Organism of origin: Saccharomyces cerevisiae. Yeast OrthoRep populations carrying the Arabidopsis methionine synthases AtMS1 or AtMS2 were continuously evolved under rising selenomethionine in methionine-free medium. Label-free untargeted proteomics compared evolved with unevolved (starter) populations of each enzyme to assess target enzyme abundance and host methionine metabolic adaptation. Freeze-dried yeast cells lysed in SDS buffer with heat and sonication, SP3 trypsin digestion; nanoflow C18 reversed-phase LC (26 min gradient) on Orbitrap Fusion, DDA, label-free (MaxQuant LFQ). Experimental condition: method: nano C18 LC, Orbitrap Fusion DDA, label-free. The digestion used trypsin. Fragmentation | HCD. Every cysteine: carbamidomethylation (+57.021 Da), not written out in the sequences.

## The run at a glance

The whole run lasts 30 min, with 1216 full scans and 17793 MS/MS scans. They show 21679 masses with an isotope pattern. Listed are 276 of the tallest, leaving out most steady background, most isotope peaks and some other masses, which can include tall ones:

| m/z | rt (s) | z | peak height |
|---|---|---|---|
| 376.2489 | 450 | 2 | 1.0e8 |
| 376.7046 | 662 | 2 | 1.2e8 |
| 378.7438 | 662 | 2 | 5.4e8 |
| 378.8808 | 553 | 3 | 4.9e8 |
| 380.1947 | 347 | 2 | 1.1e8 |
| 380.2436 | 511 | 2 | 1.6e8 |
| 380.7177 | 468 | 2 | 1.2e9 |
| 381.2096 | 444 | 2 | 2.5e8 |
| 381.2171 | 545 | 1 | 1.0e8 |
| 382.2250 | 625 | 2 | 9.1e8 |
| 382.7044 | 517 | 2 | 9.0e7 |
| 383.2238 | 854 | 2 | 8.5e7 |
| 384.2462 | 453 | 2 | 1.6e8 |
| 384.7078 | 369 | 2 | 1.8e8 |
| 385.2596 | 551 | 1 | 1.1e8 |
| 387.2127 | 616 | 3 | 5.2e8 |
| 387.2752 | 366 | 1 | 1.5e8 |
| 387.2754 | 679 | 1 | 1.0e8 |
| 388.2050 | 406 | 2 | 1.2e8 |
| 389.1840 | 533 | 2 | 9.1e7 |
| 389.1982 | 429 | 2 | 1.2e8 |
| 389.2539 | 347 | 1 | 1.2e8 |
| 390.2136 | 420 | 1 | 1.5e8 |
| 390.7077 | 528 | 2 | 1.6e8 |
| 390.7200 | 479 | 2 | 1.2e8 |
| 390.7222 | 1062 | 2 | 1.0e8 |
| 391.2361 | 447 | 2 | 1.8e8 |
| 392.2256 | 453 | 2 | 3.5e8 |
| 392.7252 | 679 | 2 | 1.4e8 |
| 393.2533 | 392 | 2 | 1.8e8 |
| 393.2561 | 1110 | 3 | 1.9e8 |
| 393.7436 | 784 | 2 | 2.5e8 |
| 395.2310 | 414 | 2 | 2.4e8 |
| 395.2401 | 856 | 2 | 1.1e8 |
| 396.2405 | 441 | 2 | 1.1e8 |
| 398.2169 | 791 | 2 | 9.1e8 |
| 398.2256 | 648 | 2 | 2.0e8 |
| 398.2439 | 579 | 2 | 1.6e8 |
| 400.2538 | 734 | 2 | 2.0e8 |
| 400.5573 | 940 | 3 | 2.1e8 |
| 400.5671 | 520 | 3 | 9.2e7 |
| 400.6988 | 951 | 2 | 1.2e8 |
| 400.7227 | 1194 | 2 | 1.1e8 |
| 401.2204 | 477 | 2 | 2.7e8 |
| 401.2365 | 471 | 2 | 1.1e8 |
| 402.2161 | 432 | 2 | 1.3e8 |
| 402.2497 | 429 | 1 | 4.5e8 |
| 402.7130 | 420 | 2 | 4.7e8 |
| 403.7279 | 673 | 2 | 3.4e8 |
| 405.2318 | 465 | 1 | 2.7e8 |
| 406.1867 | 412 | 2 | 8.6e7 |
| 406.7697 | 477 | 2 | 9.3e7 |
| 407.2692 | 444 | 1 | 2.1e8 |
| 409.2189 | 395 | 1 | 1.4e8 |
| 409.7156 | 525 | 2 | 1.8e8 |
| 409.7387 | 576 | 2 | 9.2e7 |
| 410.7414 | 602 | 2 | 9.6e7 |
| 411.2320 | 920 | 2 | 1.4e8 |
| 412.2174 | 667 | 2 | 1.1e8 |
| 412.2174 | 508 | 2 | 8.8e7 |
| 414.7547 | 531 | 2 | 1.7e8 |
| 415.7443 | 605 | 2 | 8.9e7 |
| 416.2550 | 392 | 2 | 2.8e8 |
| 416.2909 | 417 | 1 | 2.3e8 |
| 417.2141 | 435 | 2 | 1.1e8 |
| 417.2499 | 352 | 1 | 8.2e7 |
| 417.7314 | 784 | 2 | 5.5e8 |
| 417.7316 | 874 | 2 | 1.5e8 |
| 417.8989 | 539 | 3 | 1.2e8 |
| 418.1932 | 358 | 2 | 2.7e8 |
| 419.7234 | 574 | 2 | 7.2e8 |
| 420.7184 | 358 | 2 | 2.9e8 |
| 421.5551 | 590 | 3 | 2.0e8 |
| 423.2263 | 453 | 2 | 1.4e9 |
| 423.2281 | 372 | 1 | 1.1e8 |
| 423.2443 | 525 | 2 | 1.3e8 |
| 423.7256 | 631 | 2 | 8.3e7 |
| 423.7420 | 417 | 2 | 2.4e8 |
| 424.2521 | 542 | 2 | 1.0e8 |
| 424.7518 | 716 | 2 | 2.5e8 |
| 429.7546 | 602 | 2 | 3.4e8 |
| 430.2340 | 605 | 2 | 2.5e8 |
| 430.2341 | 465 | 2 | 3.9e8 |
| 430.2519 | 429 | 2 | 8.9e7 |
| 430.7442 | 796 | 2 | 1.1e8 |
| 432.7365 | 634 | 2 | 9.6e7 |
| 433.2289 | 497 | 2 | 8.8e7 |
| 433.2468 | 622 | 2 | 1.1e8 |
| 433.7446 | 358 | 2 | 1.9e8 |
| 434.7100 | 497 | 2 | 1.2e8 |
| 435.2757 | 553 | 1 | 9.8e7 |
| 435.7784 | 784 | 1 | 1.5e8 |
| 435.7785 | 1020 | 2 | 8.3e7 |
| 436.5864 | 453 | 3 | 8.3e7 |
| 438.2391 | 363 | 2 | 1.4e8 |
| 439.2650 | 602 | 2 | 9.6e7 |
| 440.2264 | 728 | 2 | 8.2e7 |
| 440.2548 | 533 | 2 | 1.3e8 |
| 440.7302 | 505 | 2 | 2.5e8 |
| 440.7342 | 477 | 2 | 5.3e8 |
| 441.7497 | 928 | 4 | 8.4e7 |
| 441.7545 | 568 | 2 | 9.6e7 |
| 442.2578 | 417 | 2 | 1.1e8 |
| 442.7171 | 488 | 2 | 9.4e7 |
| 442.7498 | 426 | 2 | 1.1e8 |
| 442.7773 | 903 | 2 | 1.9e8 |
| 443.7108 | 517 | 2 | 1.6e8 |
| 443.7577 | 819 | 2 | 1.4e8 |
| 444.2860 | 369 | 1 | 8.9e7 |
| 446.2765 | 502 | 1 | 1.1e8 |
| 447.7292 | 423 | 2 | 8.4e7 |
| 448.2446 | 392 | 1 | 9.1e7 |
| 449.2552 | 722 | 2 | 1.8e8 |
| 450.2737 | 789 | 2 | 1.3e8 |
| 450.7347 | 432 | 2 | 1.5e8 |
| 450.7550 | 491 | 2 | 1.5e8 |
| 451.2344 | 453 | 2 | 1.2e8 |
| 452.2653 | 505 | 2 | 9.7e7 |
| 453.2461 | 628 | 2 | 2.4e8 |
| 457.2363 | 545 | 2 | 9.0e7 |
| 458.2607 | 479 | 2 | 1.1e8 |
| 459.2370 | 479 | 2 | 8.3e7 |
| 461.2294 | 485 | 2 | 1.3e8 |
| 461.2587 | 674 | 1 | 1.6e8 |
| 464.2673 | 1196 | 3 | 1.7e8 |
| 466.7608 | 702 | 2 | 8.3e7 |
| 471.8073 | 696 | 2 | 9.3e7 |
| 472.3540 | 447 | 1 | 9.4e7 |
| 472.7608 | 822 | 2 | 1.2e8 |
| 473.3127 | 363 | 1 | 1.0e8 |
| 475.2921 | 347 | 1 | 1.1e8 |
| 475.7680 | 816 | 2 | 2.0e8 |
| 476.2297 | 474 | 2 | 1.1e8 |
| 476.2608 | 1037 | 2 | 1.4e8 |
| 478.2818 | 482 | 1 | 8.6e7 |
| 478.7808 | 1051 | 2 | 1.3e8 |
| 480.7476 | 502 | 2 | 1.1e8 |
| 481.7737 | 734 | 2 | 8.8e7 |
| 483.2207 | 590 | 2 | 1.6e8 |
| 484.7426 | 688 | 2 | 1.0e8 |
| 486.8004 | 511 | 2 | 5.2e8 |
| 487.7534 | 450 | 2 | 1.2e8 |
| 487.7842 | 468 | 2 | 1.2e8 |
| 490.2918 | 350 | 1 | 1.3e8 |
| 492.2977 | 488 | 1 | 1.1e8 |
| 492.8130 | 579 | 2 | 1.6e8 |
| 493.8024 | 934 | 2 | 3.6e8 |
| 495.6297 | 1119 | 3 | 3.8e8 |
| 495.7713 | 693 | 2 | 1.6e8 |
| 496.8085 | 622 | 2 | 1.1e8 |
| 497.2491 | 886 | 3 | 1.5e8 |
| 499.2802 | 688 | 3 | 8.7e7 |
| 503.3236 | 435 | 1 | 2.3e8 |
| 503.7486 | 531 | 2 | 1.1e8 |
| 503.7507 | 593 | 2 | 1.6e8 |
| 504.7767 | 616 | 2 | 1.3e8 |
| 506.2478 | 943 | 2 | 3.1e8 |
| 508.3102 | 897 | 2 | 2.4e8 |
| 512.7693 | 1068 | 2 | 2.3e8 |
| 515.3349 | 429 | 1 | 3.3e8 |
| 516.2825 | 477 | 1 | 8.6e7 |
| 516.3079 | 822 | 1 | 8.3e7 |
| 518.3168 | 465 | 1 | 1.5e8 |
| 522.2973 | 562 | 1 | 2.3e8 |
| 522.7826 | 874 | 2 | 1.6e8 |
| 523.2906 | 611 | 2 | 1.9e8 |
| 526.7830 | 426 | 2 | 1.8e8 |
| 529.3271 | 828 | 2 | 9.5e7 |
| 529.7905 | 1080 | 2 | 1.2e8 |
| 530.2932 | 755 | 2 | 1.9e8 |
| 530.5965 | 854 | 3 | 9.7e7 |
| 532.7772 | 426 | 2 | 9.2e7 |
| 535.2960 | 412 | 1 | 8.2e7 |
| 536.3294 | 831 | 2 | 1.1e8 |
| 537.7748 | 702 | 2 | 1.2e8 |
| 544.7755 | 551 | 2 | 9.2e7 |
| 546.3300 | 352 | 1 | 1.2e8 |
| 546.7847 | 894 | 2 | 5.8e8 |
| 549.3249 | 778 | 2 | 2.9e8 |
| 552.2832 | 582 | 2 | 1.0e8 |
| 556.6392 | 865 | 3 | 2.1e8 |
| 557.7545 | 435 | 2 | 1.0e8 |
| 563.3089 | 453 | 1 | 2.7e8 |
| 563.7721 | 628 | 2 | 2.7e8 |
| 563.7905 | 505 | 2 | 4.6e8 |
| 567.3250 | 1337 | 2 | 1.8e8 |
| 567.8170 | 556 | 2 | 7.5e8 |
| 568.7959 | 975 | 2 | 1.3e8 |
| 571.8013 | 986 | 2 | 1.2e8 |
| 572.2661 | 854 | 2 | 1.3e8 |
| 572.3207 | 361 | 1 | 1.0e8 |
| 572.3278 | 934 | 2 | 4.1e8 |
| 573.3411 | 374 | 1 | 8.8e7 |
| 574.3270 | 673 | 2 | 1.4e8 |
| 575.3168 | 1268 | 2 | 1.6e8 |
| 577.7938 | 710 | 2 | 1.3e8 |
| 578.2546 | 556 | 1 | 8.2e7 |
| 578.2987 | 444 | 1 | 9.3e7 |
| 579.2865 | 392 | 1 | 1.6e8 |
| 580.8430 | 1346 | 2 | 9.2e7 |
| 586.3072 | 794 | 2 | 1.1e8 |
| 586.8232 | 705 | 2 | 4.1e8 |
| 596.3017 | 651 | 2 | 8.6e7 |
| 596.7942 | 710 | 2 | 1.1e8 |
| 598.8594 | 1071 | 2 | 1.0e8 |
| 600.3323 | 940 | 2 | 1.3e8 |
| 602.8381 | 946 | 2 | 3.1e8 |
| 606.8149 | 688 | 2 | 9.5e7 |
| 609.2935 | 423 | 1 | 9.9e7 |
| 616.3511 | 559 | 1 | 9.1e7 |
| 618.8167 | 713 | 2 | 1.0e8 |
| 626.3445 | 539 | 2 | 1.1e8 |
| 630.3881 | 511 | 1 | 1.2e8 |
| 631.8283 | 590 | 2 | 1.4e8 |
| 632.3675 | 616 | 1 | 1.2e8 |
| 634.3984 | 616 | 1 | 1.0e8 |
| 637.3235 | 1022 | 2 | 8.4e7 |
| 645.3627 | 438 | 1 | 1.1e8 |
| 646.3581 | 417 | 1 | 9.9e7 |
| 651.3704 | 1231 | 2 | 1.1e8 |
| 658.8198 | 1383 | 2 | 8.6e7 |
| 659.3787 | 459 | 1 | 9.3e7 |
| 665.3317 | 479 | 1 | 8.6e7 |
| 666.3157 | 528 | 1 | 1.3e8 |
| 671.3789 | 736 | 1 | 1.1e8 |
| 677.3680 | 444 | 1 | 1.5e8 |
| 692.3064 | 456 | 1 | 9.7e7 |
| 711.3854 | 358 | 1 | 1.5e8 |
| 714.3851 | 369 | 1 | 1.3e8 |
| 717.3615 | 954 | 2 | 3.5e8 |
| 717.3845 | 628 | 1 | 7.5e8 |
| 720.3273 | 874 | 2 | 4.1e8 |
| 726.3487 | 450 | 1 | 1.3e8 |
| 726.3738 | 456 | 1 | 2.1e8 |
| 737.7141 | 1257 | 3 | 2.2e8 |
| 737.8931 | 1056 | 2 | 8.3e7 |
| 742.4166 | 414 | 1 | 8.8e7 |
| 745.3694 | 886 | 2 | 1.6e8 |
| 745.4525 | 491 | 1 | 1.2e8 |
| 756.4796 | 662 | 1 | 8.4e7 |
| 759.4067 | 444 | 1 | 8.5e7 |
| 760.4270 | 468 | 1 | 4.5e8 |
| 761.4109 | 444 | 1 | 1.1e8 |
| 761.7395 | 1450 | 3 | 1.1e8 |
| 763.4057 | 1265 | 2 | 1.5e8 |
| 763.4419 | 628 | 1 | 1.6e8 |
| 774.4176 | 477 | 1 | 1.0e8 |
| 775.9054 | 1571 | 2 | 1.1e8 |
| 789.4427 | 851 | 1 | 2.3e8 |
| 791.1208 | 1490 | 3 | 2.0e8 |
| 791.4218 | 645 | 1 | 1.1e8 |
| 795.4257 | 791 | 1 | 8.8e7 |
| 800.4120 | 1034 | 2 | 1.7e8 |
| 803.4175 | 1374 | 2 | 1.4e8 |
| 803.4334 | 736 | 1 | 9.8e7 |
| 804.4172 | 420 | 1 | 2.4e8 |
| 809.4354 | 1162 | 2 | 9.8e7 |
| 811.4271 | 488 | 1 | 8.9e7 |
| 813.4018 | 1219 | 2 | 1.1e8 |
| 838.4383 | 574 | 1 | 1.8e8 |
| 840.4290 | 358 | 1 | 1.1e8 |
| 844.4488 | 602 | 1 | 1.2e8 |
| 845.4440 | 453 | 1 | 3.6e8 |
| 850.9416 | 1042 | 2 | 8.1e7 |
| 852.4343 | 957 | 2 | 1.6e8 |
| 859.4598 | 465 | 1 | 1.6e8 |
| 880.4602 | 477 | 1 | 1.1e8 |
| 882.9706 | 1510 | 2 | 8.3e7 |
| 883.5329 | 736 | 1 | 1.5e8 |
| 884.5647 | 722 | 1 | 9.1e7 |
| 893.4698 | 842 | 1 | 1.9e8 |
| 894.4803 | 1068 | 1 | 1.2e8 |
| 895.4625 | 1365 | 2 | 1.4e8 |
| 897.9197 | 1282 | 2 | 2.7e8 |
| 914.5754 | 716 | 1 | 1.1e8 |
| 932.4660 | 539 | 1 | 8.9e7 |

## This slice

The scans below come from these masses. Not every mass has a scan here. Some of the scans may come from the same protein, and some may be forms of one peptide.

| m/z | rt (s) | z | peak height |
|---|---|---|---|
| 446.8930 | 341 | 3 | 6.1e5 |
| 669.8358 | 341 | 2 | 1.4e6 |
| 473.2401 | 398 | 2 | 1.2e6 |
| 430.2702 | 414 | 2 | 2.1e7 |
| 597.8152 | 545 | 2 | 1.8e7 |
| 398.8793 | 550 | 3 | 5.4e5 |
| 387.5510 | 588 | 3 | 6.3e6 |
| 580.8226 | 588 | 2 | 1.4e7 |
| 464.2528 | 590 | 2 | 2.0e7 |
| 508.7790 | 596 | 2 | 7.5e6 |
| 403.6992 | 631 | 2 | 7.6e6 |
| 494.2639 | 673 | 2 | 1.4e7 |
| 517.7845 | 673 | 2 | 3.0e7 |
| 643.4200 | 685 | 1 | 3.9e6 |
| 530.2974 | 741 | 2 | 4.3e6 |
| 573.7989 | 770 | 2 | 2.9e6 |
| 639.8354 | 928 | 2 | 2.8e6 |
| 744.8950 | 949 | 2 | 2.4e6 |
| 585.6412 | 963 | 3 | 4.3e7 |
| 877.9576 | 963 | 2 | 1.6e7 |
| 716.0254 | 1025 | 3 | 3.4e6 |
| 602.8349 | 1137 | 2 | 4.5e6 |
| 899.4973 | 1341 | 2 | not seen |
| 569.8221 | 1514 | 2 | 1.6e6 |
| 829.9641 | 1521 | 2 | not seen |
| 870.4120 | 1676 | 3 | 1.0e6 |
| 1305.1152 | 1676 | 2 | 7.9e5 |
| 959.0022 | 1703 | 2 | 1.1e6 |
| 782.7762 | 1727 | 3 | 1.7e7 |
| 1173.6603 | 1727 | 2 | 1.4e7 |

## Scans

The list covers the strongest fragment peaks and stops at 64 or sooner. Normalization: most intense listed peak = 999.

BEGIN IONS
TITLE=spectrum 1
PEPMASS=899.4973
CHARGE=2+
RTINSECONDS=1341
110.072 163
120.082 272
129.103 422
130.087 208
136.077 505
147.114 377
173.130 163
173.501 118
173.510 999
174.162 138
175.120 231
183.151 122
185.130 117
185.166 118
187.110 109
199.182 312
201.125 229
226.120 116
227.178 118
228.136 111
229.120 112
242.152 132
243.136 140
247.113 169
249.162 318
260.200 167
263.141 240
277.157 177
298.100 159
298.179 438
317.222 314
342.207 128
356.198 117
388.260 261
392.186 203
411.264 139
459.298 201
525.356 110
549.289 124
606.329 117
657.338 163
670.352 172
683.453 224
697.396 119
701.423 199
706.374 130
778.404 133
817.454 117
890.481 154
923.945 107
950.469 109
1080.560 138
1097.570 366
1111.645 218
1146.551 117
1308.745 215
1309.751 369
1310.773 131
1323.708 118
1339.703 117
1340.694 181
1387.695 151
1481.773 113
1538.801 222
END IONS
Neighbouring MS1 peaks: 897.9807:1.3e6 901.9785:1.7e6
Potential peptides:
1) ALALRDEVNDLEAAGIK: 99%
Peak annotations:
y1-H2O	129.103
y1-NH3	130.087
y1	147.114
b2	185.130
int. AGI	242.152
y2	260.200
y3	317.222
y4	388.260
y5	459.298
b5	525.356
b10(2+)	549.289
b12(2+)	670.352
y7	701.423
y13-H2O(2+)	706.374
b10	1097.570
b12	1339.703
b12 iso1	1340.694
b14	1481.773
b15	1538.801

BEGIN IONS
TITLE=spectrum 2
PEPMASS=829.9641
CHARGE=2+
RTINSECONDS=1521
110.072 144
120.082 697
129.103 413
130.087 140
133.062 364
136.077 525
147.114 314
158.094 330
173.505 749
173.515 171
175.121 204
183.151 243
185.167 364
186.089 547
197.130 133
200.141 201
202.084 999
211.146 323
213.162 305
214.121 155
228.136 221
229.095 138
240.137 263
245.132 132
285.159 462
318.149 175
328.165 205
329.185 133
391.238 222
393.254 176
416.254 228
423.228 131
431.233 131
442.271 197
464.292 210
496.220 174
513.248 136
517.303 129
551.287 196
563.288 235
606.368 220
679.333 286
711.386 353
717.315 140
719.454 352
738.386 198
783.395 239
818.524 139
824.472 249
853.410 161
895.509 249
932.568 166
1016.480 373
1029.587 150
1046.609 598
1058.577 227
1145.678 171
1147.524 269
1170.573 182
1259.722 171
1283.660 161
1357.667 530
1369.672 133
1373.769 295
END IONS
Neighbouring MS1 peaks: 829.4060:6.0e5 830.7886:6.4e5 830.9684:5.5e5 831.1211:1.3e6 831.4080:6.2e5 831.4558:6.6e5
Potential peptides:
1) PVSGLFYAIGHTPATK: 85%
Peak annotations:
imm H	110.072
imm F	120.082
y1-H2O	129.103
y1-NH3	130.087
imm Y	136.077
y1	147.114
b2	197.130
y4	416.254
y5	517.303
y7	711.386
y8	824.472
y9	895.509
y10	1058.577

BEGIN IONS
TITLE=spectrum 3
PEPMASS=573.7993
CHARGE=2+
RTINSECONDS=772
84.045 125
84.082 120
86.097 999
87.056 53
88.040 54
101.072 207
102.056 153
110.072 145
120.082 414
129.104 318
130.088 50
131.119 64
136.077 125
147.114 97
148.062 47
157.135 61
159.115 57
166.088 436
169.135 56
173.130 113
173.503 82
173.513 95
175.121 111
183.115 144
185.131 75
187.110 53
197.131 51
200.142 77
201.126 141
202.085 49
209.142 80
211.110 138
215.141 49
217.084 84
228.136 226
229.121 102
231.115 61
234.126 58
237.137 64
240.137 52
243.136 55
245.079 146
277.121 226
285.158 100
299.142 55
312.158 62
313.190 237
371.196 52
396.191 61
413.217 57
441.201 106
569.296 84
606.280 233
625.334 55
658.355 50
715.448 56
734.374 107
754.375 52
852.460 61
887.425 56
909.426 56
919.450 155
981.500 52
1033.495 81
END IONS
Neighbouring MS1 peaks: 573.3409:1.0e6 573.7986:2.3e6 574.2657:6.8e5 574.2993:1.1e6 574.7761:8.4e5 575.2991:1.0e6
Potential peptides:
1) LNGQKPVDEF: 99%
Peak annotations:
imm E-H2O	84.045
imm K-NH3	84.082
imm L/I	86.097
imm N	87.056
imm D	88.040
imm Q	101.072
imm E	102.056
imm F	120.082
y1	166.088
int. PV-CO	169.135
int. PV	197.131
a2	200.142
b2-NH3	211.110
int. DE-CO	217.084
b2	228.136
int. DE	245.079
y2-H2O	277.121
b3	285.158
int. PVD	312.158
b4-NH3	396.191
b4	413.217
int. PVDE	441.201
y5	606.280
y6	734.374
b8	852.460
y8	919.450
b9	981.500
y9	1033.495

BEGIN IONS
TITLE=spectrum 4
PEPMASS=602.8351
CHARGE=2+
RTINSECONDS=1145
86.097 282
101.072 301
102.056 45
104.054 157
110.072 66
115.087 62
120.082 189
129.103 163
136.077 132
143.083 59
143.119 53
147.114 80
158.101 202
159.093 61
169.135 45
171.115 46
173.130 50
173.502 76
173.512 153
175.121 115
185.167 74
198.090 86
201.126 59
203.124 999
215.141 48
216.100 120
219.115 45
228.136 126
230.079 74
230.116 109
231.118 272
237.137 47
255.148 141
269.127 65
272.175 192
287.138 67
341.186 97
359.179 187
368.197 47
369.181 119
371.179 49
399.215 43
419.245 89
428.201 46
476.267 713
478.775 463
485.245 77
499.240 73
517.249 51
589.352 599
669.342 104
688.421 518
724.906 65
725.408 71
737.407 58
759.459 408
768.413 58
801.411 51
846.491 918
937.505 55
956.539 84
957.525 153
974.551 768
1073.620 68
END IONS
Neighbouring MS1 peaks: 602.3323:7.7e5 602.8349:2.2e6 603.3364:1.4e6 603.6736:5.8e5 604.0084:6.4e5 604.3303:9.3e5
Potential peptides:
1) MVQSAVLGFPR: 99%
Peak annotations:
imm L/I	86.097
imm Q	101.072
imm M	104.054
imm F	120.082
int. AV-CO	143.119
int. AV	171.115
y1	175.121
int. QS-H2O	198.090
a2	203.124
int. QS	216.100
int. VQ	228.136
b2	231.118
y2-NH3	255.148
int. QSA-H2O	269.127
y2	272.175
int. QSA	287.138
b3	359.179
y3	419.245
b4-H2O	428.201
y4	476.267
y9-H2O(2+)	478.775
b5-H2O	499.240
b5	517.249
y5	589.352
y6	688.421
y7	759.459
b8-H2O	768.413
y8	846.491
y9-H2O	956.539
y9-NH3	957.525
y9	974.551
y10	1073.620

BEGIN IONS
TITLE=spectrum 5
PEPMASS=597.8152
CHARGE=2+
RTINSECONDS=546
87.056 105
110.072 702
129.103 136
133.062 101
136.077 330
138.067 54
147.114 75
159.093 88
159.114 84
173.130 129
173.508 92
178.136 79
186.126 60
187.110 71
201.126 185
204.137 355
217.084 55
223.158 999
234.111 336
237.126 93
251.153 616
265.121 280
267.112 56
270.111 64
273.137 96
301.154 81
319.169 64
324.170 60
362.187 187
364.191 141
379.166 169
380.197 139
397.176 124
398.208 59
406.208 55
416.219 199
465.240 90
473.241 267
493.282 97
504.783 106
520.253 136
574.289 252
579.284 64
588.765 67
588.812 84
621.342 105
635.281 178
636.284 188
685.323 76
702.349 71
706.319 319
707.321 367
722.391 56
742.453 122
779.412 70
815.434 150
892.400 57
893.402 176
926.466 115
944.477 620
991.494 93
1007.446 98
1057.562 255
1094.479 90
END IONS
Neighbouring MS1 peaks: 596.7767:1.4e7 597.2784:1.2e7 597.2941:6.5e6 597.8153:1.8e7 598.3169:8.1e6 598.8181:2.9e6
Potential peptides:
1) HIELQTGPDGK: 99%
Peak annotations:
imm H	110.072
y1-H2O	129.103
y1	147.114
y2-H2O	186.126
y2-NH3	187.110
y2	204.137
a2	223.158
y5(2+)	237.126
b2	251.153
int. GPD	270.111
y3-H2O	301.154
b3-H2O	362.187
b3	380.197
y4-H2O	398.208
y4	416.219
y5	473.241
b4	493.282
y6	574.289
p-H2O(2+)	588.812
b5	621.342
y7-NH3	685.323
y7	702.349
b6	722.391
b7	779.412
y8	815.434
y9-H2O	926.466
y9	944.477
b9	991.494
y10	1057.562

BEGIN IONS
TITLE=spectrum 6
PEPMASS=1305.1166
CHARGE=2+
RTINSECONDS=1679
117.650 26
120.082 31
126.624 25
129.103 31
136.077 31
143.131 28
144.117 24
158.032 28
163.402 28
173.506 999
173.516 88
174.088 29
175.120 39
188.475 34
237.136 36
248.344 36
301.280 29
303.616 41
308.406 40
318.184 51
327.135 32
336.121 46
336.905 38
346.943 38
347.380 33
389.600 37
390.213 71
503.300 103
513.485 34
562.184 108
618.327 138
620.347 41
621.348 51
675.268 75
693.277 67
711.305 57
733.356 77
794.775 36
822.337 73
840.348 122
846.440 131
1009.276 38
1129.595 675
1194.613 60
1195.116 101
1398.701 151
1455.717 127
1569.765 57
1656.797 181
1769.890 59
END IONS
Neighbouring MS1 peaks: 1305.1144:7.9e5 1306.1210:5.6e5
Potential peptides:
1) EDYDGLFISNGPGDPSVLDDLSQR: 99%
Peak annotations:
imm F	120.082
imm Y	136.077
y1	175.120
int. GLF	318.184
int. GPGD	327.135
int. YDG	336.121
y3	390.213
y4	503.300
b5-H2O	562.184
y5	618.327
b6-H2O	675.268
b6	693.277
y6	733.356
b7-H2O	822.337
b7	840.348
y7	846.440
y10	1129.595
y13	1398.701
y14	1455.717
y15	1569.765
y16	1656.797
y17	1769.890

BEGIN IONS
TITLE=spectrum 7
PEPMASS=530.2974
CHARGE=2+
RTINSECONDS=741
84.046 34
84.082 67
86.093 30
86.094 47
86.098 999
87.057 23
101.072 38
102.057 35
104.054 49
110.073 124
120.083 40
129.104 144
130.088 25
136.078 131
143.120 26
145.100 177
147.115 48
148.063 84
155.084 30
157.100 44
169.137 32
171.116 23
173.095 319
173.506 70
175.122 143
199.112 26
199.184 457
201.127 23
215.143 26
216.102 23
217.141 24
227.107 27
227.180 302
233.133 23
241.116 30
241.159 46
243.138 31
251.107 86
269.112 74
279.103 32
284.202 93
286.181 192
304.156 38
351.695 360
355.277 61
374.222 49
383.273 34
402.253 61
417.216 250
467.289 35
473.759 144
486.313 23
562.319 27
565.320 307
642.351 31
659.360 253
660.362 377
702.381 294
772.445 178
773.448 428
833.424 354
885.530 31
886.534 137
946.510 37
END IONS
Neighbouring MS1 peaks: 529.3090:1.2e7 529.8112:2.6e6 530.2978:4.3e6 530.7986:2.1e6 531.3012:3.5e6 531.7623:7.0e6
Potential peptides:
1) LLMHYQVR: 99%
Peak annotations:
imm Q-NH3	84.046
imm L/I	86.098
imm Q	101.072
imm M	104.054
imm H	110.073
imm Y	136.078
y1	175.122
a2	199.184
b2	227.180
int. MH-CO	241.116
int. MH	269.112
y5(2+)	351.695
y3	402.253
y6(2+)	417.216
y7(2+)	473.759
y4	565.320
y5	702.381
y6	833.424
y7	946.510

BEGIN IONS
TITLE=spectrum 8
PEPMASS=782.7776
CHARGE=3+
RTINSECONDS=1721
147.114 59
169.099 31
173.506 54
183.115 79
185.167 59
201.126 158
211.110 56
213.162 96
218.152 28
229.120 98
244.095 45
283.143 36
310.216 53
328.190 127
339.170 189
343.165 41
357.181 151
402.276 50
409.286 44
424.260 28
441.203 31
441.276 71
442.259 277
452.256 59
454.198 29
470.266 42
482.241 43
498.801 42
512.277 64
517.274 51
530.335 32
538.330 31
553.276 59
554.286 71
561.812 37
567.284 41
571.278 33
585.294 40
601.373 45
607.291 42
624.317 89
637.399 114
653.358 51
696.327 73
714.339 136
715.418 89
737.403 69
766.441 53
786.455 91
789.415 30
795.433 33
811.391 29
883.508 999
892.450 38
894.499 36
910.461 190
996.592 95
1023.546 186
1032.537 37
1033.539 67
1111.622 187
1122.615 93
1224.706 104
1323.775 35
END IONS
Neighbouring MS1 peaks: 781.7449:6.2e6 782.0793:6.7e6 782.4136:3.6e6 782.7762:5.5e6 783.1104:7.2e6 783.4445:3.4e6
Potential peptides:
1) EVQIDEPVLVLDLPANAQAAIK: 99%
Peak annotations:
y1	147.114
int. PA	169.099
int. VL-CO	185.167
a2	201.126
b2-H2O	211.110
int. VL	213.162
b2	229.120
int. PAN	283.143
int. PVL	310.216
int. VLD	328.190
b3-H2O	339.170
b3	357.181
y4	402.276
int. PVLV	409.286
int. DEPV	441.203
int. LVLD	441.276
y9(2+)	442.259
b4-H2O	452.256
b4	470.266
int. PANAQ	482.241
y10(2+)	498.801
y5	530.335
int. PANAQA	553.276
b5-H2O	567.284
b5	585.294
y6	601.373
int. PVLVLD	637.399
b6-H2O	696.327
b6	714.339
y7	715.418
y8	786.455
b7	811.391
y9	883.508
b8-H2O	892.450
b8	910.461
y10	996.592
b9	1023.546
y11	1111.622
b10	1122.615
y12	1224.706
y13	1323.775

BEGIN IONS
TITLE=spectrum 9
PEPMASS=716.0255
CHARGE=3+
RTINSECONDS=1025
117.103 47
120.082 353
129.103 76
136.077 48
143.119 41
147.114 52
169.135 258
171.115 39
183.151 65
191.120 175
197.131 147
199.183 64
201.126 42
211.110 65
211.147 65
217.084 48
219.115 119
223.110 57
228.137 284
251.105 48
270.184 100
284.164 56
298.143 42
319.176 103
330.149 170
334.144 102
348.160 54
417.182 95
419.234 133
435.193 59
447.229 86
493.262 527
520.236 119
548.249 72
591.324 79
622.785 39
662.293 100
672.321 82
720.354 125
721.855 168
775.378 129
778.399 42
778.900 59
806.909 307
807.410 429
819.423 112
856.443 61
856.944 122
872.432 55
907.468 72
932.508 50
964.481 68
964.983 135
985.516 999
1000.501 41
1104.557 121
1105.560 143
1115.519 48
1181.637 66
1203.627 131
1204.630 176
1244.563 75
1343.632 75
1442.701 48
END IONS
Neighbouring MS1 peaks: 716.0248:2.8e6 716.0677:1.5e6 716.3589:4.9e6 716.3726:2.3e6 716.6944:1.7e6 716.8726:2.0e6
Potential peptides:
1) FADTVGIVVEQDRPGGENDK: 99%
Peak annotations:
imm F	120.082
y1-H2O	129.103
y1	147.114
a2	191.120
b2	219.115
int. VGI	270.184
b3	334.144
b4-H2O	417.182
b4	435.193
y11(2+)	622.785
y12(2+)	672.321
y13(2+)	721.855
y14(2+)	778.399
y14(2+) iso1	778.900
y15(2+)	806.909
y15(2+) iso1	807.410
y16(2+)	856.443
y16(2+) iso1	856.944
y8	872.432
y18(2+)	964.481
y18(2+) iso1	964.983
y10	1115.519
y11	1244.563
y12	1343.632
y13	1442.701

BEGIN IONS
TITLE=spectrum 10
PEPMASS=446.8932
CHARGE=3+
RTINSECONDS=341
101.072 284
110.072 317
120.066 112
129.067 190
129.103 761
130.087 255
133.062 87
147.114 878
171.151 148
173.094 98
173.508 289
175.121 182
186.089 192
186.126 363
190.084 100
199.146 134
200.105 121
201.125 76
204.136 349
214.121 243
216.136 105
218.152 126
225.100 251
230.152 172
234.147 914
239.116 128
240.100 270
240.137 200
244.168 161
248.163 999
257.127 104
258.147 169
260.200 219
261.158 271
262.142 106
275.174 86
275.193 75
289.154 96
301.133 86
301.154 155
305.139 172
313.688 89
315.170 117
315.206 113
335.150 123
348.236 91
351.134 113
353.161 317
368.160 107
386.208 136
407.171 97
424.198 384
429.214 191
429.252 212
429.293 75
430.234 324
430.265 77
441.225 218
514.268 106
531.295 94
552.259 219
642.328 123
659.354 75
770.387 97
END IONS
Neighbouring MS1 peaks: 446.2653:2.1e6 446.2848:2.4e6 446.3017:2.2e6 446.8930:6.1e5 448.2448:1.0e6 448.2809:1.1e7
Potential peptides:
1) HSQAQQQQQQK: 99%
Peak annotations:
imm Q	101.072
imm H	110.072
y1-H2O	129.103
y1-NH3	130.087
y1	147.114
b2	225.100
y2-NH3	258.147
y2	275.174
b3-H2O	335.150
b3	353.161
y3-NH3	386.208
b4-NH3	407.171
b4	424.198
y4-NH3	514.268
y4	531.295
b5	552.259
y5-NH3	642.328
y5	659.354
y6-NH3	770.387

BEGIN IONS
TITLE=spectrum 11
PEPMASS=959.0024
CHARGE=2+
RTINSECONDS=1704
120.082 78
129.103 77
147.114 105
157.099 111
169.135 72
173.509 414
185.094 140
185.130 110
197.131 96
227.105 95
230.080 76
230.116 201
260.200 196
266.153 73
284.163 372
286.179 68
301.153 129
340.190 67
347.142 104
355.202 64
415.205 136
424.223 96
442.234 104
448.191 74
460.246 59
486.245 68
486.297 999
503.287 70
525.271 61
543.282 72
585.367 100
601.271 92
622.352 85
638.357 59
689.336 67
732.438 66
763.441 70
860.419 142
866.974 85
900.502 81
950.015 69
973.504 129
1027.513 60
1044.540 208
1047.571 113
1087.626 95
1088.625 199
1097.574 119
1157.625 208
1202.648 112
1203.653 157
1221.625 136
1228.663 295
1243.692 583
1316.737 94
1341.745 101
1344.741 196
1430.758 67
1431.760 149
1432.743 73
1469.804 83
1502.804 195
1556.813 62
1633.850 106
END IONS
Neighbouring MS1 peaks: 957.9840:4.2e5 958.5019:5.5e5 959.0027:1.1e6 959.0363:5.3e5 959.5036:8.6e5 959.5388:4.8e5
Potential peptides:
1) TQAM(+15.99)QLALALRDEVNDL: 99%
Peak annotations:
b2	230.116
b3	301.153
int. QAM(+15.99)	347.142
y4-H2O	442.234
b4	448.191
y4	460.246
b6	689.336
y7	860.419
y8	973.504
y9-NH3	1027.513
y9	1044.540
y10	1157.625
y11	1228.663
y12	1341.745
y13	1469.804
b14	1556.813

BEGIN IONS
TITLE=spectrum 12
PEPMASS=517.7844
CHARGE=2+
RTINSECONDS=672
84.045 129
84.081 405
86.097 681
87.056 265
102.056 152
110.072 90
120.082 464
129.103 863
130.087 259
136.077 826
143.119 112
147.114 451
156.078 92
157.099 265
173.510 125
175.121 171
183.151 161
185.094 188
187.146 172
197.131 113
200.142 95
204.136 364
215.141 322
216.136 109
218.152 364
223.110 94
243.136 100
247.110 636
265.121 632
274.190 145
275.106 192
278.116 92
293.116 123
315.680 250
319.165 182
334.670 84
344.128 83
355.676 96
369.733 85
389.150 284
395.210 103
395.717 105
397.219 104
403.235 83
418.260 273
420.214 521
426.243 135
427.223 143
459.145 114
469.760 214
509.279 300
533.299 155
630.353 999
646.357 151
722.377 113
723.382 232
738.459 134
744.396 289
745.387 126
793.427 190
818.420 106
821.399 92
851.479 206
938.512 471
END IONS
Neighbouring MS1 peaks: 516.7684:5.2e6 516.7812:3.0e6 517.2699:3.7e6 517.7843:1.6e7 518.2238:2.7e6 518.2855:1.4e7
Potential peptides:
1) PSKDEFIAK: 55%
Peak annotations:
imm E-H2O	84.045
imm K-NH3	84.081
imm L/I	86.097
imm E	102.056
imm F	120.082
y1-H2O	129.103
y1-NH3	130.087
y1	147.114
a2	157.099
b2	185.094
y2	218.152
y6	722.377

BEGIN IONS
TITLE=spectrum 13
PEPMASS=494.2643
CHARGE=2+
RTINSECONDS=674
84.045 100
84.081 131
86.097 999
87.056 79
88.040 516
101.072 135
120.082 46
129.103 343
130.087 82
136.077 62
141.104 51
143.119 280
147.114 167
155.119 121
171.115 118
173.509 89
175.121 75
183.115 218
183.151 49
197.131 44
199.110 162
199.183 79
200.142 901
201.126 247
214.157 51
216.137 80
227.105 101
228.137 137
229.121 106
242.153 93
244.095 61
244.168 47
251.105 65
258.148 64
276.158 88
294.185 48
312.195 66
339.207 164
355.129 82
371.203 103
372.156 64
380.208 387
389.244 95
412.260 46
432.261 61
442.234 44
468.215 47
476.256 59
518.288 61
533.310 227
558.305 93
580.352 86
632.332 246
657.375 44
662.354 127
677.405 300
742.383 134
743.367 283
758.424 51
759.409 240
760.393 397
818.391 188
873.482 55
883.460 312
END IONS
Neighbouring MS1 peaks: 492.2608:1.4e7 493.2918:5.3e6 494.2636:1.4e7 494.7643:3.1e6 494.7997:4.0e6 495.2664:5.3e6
Potential peptides:
1) NLQNELEK: 99%
Peak annotations:
imm E-H2O	84.045
imm K-NH3	84.081
imm L/I	86.097
a1	87.056
imm Q	101.072
y1-H2O	129.103
y1-NH3	130.087
y1	147.114
a2	200.142
b2	228.137
y2-H2O	258.148
y2	276.158
int. QNE	372.156
y3	389.244
y4	518.288
y5	632.332
y6-H2O	742.383
y6-NH3	743.367
y6	760.393
y7	873.482

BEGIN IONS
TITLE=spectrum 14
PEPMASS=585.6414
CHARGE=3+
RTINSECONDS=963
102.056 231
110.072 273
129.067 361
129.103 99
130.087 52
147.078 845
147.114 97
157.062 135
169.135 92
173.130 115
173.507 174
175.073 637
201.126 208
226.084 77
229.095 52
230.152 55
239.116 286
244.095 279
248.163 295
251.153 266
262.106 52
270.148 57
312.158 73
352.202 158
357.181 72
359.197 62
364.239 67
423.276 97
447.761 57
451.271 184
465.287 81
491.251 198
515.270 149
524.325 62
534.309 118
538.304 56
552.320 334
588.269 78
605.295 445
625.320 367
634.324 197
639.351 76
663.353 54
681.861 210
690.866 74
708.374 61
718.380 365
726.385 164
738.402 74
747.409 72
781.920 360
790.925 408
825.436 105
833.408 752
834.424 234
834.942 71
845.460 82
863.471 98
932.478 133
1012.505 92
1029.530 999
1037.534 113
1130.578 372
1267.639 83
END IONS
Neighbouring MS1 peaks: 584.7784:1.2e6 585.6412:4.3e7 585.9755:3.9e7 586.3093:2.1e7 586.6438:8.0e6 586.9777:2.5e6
Potential peptides:
1) SSSLLHTPVDLNNETK: 99%
Peak annotations:
imm E	102.056
imm H	110.072
y1-H2O	129.103
y1-NH3	130.087
a2	147.078
y1	147.114
b2-H2O	157.062
int. SL-CO	173.130
b2	175.073
int. SL	201.126
int. NN	229.095
y2-H2O	230.152
int. HT	239.116
b3-H2O	244.095
y2	248.163
int. LH	251.153
b3	262.106
int. PVD	312.158
int. LHT	352.202
b4-H2O	357.181
y3-H2O	359.197
int. LLH	364.239
int. SLLH	451.271
int. LLHT	465.287
y4	491.251
y9(2+)	515.270
y5-NH3	588.269
y5	605.295
y11-H2O(2+)	625.320
y11(2+)	634.324
y12-H2O(2+)	681.861
y12(2+)	690.866
b7-H2O	708.374
y6	718.380
b7	726.385
y13-H2O(2+)	738.402
y13(2+)	747.409
y14-H2O(2+)	781.920
y14(2+)	790.925
y15-H2O(2+)	825.436
y7	833.408
y8	932.478
y9-NH3	1012.505
y9	1029.530
b10	1037.534
y10	1130.578
y11	1267.639

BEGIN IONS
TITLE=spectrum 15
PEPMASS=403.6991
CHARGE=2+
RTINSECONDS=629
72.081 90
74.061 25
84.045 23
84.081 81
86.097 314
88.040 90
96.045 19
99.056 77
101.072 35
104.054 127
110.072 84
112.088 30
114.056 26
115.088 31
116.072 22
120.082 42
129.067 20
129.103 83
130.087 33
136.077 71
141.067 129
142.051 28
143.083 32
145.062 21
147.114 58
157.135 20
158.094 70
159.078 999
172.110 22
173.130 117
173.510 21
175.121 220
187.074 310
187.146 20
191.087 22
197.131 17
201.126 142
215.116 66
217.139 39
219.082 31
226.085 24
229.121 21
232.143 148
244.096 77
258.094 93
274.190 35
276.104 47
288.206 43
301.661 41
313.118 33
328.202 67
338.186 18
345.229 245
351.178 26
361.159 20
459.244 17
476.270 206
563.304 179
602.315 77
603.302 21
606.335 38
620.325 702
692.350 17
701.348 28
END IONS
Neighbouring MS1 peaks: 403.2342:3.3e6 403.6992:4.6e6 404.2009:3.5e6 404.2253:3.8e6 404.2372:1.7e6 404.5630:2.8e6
Potential peptides:
1) DAGSMLGR: 99%
Peak annotations:
imm L/I	86.097
a1	88.040
int. AG-CO	101.072
imm M	104.054
imm R-NH3	112.088
int. AG	129.067
int. GS	145.062
y1-NH3	158.094
a2	159.078
y1	175.121
b2	187.074
int. SM-CO	191.087
y2-NH3	215.116
int. SM	219.082
b3-H2O	226.085
y2	232.143
b3	244.096
int. GSM-H2O	258.094
int. GSM	276.104
y6-H2O(2+)	301.661
b4-H2O	313.118
y3-NH3	328.202
y3	345.229
y4-NH3	459.244
y4	476.270
y5	563.304
y6-H2O	602.315
y6-NH3	603.302
y6	620.325

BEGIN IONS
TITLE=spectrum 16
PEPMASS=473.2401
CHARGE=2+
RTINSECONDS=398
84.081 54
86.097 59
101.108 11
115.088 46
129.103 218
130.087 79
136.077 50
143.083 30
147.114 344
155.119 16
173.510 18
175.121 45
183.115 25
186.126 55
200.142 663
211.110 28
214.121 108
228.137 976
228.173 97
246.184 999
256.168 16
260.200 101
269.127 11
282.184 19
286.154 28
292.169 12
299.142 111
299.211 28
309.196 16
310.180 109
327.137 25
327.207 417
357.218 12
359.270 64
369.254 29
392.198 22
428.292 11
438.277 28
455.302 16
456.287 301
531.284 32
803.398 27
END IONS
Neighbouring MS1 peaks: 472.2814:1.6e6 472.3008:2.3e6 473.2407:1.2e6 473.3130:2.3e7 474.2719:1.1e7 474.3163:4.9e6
Potential peptides: no peptide assigned

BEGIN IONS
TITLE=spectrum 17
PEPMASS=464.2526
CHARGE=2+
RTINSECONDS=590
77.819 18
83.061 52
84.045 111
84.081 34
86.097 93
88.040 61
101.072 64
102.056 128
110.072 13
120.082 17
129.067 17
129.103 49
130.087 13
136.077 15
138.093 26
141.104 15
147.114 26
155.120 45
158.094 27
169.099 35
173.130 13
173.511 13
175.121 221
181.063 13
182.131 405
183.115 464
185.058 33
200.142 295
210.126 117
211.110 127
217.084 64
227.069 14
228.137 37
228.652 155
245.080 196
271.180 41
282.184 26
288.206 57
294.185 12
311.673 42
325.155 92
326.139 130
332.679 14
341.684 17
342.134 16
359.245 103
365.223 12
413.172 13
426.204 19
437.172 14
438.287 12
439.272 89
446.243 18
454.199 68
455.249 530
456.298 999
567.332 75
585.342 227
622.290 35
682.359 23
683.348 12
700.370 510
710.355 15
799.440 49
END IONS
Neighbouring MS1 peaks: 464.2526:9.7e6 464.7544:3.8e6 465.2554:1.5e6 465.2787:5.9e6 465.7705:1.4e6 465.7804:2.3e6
Potential peptides:
1) QVDEPALR: 99%
Peak annotations:
imm E-H2O	84.045
imm L/I	86.097
imm D	88.040
a1	101.072
imm E	102.056
int. PA-CO	141.104
y1-NH3	158.094
int. PA	169.099
y1	175.121
a2	200.142
b2-H2O	210.126
b2-NH3	211.110
int. DE-CO	217.084
int. DE-H2O	227.069
b2	228.137
y4(2+)	228.652
int. DE	245.080
y2-NH3	271.180
int. PAL	282.184
y2	288.206
b3-H2O	325.155
b3-NH3	326.139
y6-H2O(2+)	341.684
int. DEP	342.134
y3	359.245
int. DEPA	413.172
y4-H2O	438.287
y4-NH3	439.272
b4-H2O	454.199
p-H2O(2+)	455.249
y4	456.298
y5-H2O	567.332
y5	585.342
b6-H2O	622.290
y6-H2O	682.359
y6-NH3	683.348
y6	700.370
y7	799.440

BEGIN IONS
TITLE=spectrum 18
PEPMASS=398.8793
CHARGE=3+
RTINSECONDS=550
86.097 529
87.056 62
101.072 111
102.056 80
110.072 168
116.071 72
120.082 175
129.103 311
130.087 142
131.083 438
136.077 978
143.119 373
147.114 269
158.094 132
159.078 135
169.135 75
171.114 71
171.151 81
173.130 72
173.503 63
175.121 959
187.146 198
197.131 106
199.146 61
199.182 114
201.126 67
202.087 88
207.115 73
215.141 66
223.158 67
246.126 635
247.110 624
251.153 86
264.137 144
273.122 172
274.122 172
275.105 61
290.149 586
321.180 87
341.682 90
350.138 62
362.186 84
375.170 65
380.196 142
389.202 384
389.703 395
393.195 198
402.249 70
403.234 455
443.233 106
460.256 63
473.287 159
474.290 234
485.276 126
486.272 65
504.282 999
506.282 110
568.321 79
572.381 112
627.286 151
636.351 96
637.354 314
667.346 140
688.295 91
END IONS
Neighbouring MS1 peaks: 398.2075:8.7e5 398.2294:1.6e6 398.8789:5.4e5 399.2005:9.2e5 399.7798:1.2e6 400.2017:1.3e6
The same neutral mass as scan 5, in a different charge state and at about the same time. Shared peaks include that scan's b2, b3 and y1.
Potential peptides:
1) HIELQTGPDGK: 85%
Peak annotations:
imm L/I	86.097
imm Q	101.072
imm E	102.056
imm H	110.072
y1-H2O	129.103
y1-NH3	130.087
y1	147.114
a2	223.158
b2	251.153
b3-H2O	362.186
b3	380.196
p-NH3(3+)	393.195

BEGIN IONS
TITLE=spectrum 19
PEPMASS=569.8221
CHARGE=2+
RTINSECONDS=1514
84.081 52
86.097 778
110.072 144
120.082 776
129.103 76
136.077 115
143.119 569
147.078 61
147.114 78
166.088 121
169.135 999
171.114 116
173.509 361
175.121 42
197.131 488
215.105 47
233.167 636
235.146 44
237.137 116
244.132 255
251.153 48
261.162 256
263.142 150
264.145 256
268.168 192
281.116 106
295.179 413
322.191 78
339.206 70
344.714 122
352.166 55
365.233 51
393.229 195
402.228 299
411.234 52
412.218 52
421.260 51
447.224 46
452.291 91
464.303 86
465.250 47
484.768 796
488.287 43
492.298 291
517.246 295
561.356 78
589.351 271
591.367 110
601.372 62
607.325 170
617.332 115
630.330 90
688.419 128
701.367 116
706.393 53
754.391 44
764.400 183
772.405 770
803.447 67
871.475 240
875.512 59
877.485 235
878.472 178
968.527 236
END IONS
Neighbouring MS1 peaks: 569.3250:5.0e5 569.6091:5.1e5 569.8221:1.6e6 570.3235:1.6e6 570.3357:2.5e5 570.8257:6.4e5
Potential peptides:
1) GLPVAALHVDF: 99%
Peak annotations:
imm L/I	86.097
imm H	110.072
imm F	120.082
a2	143.119
y1	166.088
int. PV-CO	169.135
b2	171.114
int. PV	197.131
int. VD	215.105
int. HV	237.137
int. LH	251.153
b3	268.168
y2	281.116
int. ALH	322.191
int. PVAA	339.206
int. HVD	352.166
int. AALH	393.229
int. ALHV	421.260
int. PVAAL	452.291
int. LHVD	465.250
y9(2+)	484.768
y4	517.246
int. PVAALH	589.351
y5	630.330
y6	701.367
y7-H2O	754.391
y7	772.405
y8	871.475
y9	968.527

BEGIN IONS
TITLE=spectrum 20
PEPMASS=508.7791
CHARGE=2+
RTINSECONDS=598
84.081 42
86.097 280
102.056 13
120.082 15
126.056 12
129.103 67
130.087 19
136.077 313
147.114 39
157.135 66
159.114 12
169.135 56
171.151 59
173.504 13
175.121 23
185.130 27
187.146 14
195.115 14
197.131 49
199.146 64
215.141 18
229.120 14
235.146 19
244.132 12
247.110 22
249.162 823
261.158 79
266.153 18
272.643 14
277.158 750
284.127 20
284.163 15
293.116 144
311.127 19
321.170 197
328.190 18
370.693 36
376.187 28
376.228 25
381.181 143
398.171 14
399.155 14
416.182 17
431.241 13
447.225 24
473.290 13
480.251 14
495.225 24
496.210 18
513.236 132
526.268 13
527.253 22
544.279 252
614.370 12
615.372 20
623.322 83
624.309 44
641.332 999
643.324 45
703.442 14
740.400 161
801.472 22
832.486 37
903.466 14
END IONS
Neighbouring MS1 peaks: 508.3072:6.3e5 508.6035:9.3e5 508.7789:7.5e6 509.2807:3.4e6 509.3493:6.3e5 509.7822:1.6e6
Potential peptides:
1) LYVPPADNK: 99%
Peak annotations:
imm K-NH3	84.081
imm L/I	86.097
y1-H2O	129.103
y1-NH3	130.087
imm Y	136.077
y1	147.114
int. VP-CO	169.135
int. PP	195.115
int. VP	197.131
y2-NH3	244.132
a2	249.162
y2	261.158
int. PPA	266.153
y5(2+)	272.643
b2	277.158
int. PAD	284.127
y6(2+)	321.170
y3	376.187
b3	376.228
int. PPAD	381.181
int. PADN	398.171
y4	447.225
int. PPADN	495.225
y5-H2O	526.268
y5-NH3	527.253
y5	544.279
y6-H2O	623.322
y6-NH3	624.309
y6	641.332
y7	740.400
y8	903.466

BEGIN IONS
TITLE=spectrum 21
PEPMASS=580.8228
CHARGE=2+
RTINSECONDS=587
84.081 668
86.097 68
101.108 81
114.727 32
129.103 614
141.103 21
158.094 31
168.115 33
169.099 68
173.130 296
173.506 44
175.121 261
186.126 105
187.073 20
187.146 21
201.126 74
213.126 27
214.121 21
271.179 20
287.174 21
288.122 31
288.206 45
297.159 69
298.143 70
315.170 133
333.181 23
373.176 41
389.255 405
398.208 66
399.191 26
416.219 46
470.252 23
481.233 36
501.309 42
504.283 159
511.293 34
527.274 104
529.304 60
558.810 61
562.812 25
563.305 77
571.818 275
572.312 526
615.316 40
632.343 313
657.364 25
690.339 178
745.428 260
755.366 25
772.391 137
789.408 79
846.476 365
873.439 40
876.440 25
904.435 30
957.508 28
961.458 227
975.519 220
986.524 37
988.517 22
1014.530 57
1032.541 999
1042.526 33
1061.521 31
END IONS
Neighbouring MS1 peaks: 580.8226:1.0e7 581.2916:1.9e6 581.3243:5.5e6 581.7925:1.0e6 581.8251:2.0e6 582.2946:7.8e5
Potential peptides:
1) KGETLQDTIR: 99%
Peak annotations:
imm K-NH3	84.081
imm L/I	86.097
a1	101.108
y1-NH3	158.094
b2-H2O	168.115
b2-NH3	169.099
y1	175.121
b2	186.126
int. GE	187.073
y2-NH3	271.179
a3	287.174
int. GET	288.122
y2	288.206
b3-H2O	297.159
b3-NH3	298.143
b3	315.170
y3	389.255
b4-H2O	398.208
b4-NH3	399.191
b4	416.219
a5	501.309
y4	504.283
b5-H2O	511.293
b5	529.304
p-H2O(2+)	571.818
p-NH3(2+)	572.312
y5-NH3	615.316
y5	632.343
b6	657.364
y6	745.428
b7-NH3	755.366
b7	772.391
y7	846.476
b8	873.439
y8-H2O	957.508
y8	975.519
b9	986.524
y9-H2O	1014.530
y9	1032.541

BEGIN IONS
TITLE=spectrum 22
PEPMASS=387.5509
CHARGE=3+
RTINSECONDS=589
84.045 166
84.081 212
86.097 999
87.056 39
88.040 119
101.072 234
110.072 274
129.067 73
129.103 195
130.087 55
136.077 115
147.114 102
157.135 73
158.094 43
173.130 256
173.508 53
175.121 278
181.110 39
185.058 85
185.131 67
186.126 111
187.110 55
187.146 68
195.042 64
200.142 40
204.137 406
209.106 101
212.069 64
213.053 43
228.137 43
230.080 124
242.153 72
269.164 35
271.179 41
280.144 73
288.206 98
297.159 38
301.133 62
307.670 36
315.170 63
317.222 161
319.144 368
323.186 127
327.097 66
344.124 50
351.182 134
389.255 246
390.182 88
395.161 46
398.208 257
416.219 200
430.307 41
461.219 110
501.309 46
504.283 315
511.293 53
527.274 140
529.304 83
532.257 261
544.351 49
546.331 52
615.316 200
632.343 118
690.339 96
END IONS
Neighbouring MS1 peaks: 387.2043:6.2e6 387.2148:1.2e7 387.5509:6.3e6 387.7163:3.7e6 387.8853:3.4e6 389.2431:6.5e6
Same neutral mass as scan 21, in a different charge state and at about the same time. Recurring here: that scan's b3, b4, b5, y1, y2, y3, y4 and y5.
Potential peptides:
1) KGETLQDTIR: 99%
Peak annotations:
imm E-H2O	84.045
imm K-NH3	84.081
imm L/I	86.097
imm D	88.040
imm Q	101.072
y1-NH3	158.094
y1	175.121
b2	186.126
y2-NH3	271.179
y2	288.206
b3-H2O	297.159
y5-H2O(2+)	307.670
b3	315.170
y3	389.255
b4-H2O	398.208
b4	416.219
a5	501.309
y4	504.283
b5-H2O	511.293
b5	529.304
y5-NH3	615.316
y5	632.343

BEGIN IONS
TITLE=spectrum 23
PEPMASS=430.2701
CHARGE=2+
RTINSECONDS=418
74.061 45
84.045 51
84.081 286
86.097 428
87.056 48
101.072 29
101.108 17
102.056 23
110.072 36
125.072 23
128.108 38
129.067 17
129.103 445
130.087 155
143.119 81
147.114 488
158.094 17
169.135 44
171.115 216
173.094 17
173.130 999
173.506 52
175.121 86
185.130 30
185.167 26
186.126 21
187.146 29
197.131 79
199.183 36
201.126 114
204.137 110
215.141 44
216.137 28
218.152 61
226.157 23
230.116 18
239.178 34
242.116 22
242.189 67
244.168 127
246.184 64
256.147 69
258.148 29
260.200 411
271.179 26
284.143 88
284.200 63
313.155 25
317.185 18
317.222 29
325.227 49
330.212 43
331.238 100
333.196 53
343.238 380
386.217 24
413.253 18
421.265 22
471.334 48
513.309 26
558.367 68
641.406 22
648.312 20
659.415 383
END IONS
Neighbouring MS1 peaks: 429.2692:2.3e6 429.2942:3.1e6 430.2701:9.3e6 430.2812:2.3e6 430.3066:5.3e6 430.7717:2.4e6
Potential peptides:
1) SITSKPVK: 99%
Peak annotations:
imm T	74.061
imm K-NH3	84.081
imm L/I	86.097
imm K	101.108
y1-H2O	129.103
y1-NH3	130.087
y1	147.114
int. PV-CO	169.135
a2	173.130
int. IT-CO	187.146
int. PV	197.131
b2	201.126
int. IT	215.141
int. SK	216.137
int. KP	226.157
y2	246.184
int. TSK	317.185
y3-H2O	325.227
y6(2+)	330.212
y3	343.238
p-H2O(2+)	421.265
y4	471.334
y5	558.367
y6-H2O	641.406
y6	659.415

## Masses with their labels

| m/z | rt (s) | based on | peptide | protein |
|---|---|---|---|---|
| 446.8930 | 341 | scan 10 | HSQAQQQQQQK | RTN1 |
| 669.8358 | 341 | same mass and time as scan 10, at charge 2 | HSQAQQQQQQK | RTN1 |
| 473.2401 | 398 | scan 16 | unknown | - |
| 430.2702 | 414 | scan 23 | SITSKPVK | MET6 |
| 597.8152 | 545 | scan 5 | HIELQTGPDGK | URA2 |
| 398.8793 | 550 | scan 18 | HIELQTGPDGK | URA2 |
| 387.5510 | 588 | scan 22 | KGETLQDTIR | URA2 |
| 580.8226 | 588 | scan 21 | KGETLQDTIR | URA2 |
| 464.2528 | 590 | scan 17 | QVDEPALR | MET6 |
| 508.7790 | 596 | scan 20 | LYVPPADNK | URA2 |
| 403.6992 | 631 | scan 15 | DAGSMLGR | URA2 |
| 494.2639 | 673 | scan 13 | NLQNELEK | RTN1 |
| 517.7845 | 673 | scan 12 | PSKDEFIAK (uncertain) | MET6, if the peptide is right |
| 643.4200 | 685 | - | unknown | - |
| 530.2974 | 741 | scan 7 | LLMHYQVR | URA2 |
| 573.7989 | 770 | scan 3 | LNGQKPVDEF | MET6 |
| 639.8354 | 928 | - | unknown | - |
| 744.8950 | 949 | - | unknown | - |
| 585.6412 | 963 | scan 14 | SSSLLHTPVDLNNETK | MET6 |
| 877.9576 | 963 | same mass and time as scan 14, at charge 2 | SSSLLHTPVDLNNETK | MET6 |
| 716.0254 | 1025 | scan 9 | FADTVGIVVEQDRPGGENDK | BNA1 |
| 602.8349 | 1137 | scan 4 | MVQSAVLGFPR | MET6 |
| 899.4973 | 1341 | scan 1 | ALALRDEVNDLEAAGIK | MET6 |
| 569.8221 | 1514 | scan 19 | GLPVAALHVDF | MET6 |
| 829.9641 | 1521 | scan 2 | PVSGLFYAIGHTPATK | TRR1 |
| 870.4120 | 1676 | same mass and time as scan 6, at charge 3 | EDYDGLFISNGPGDPSVLDDLSQR | URA2 |
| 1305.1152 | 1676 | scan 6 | EDYDGLFISNGPGDPSVLDDLSQR | URA2 |
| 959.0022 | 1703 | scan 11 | TQAM(+15.99)QLALALRDEVNDL | MET6 |
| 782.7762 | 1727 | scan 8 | EVQIDEPVLVLDLPANAQAAIK | MET6 |
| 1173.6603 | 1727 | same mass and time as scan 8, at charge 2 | EVQIDEPVLVLDLPANAQAAIK | MET6 |

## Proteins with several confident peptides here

- Scans 1, 3, 4, 8, 11, 14, 17, 19 and 23: 9 peptides of 5-methyltetrahydropteroyltriglutamate--homocysteine methyltransferase (MET6, P05694). These scans cover residues 1-11, 142-151, 211-232, 265-275, 334-349, 555-562, 585-607 and 610-617 of its 767 residues. Scan 12 may belong here too.
- Scans 5, 6, 7, 15, 18, 20, 21 and 22: 6 peptides of Multifunctional protein URA2 (URA2, P07259). These scans cover residues 153-160, 206-225, 263-286, 1990-1999 and 2080-2087 of its 2214 residues.
- Scans 10 and 13: 2 peptides of Reticulon-like protein 1 (RTN1, Q04947). These scans cover residues 7-17 and 285-292 of its 295 residues.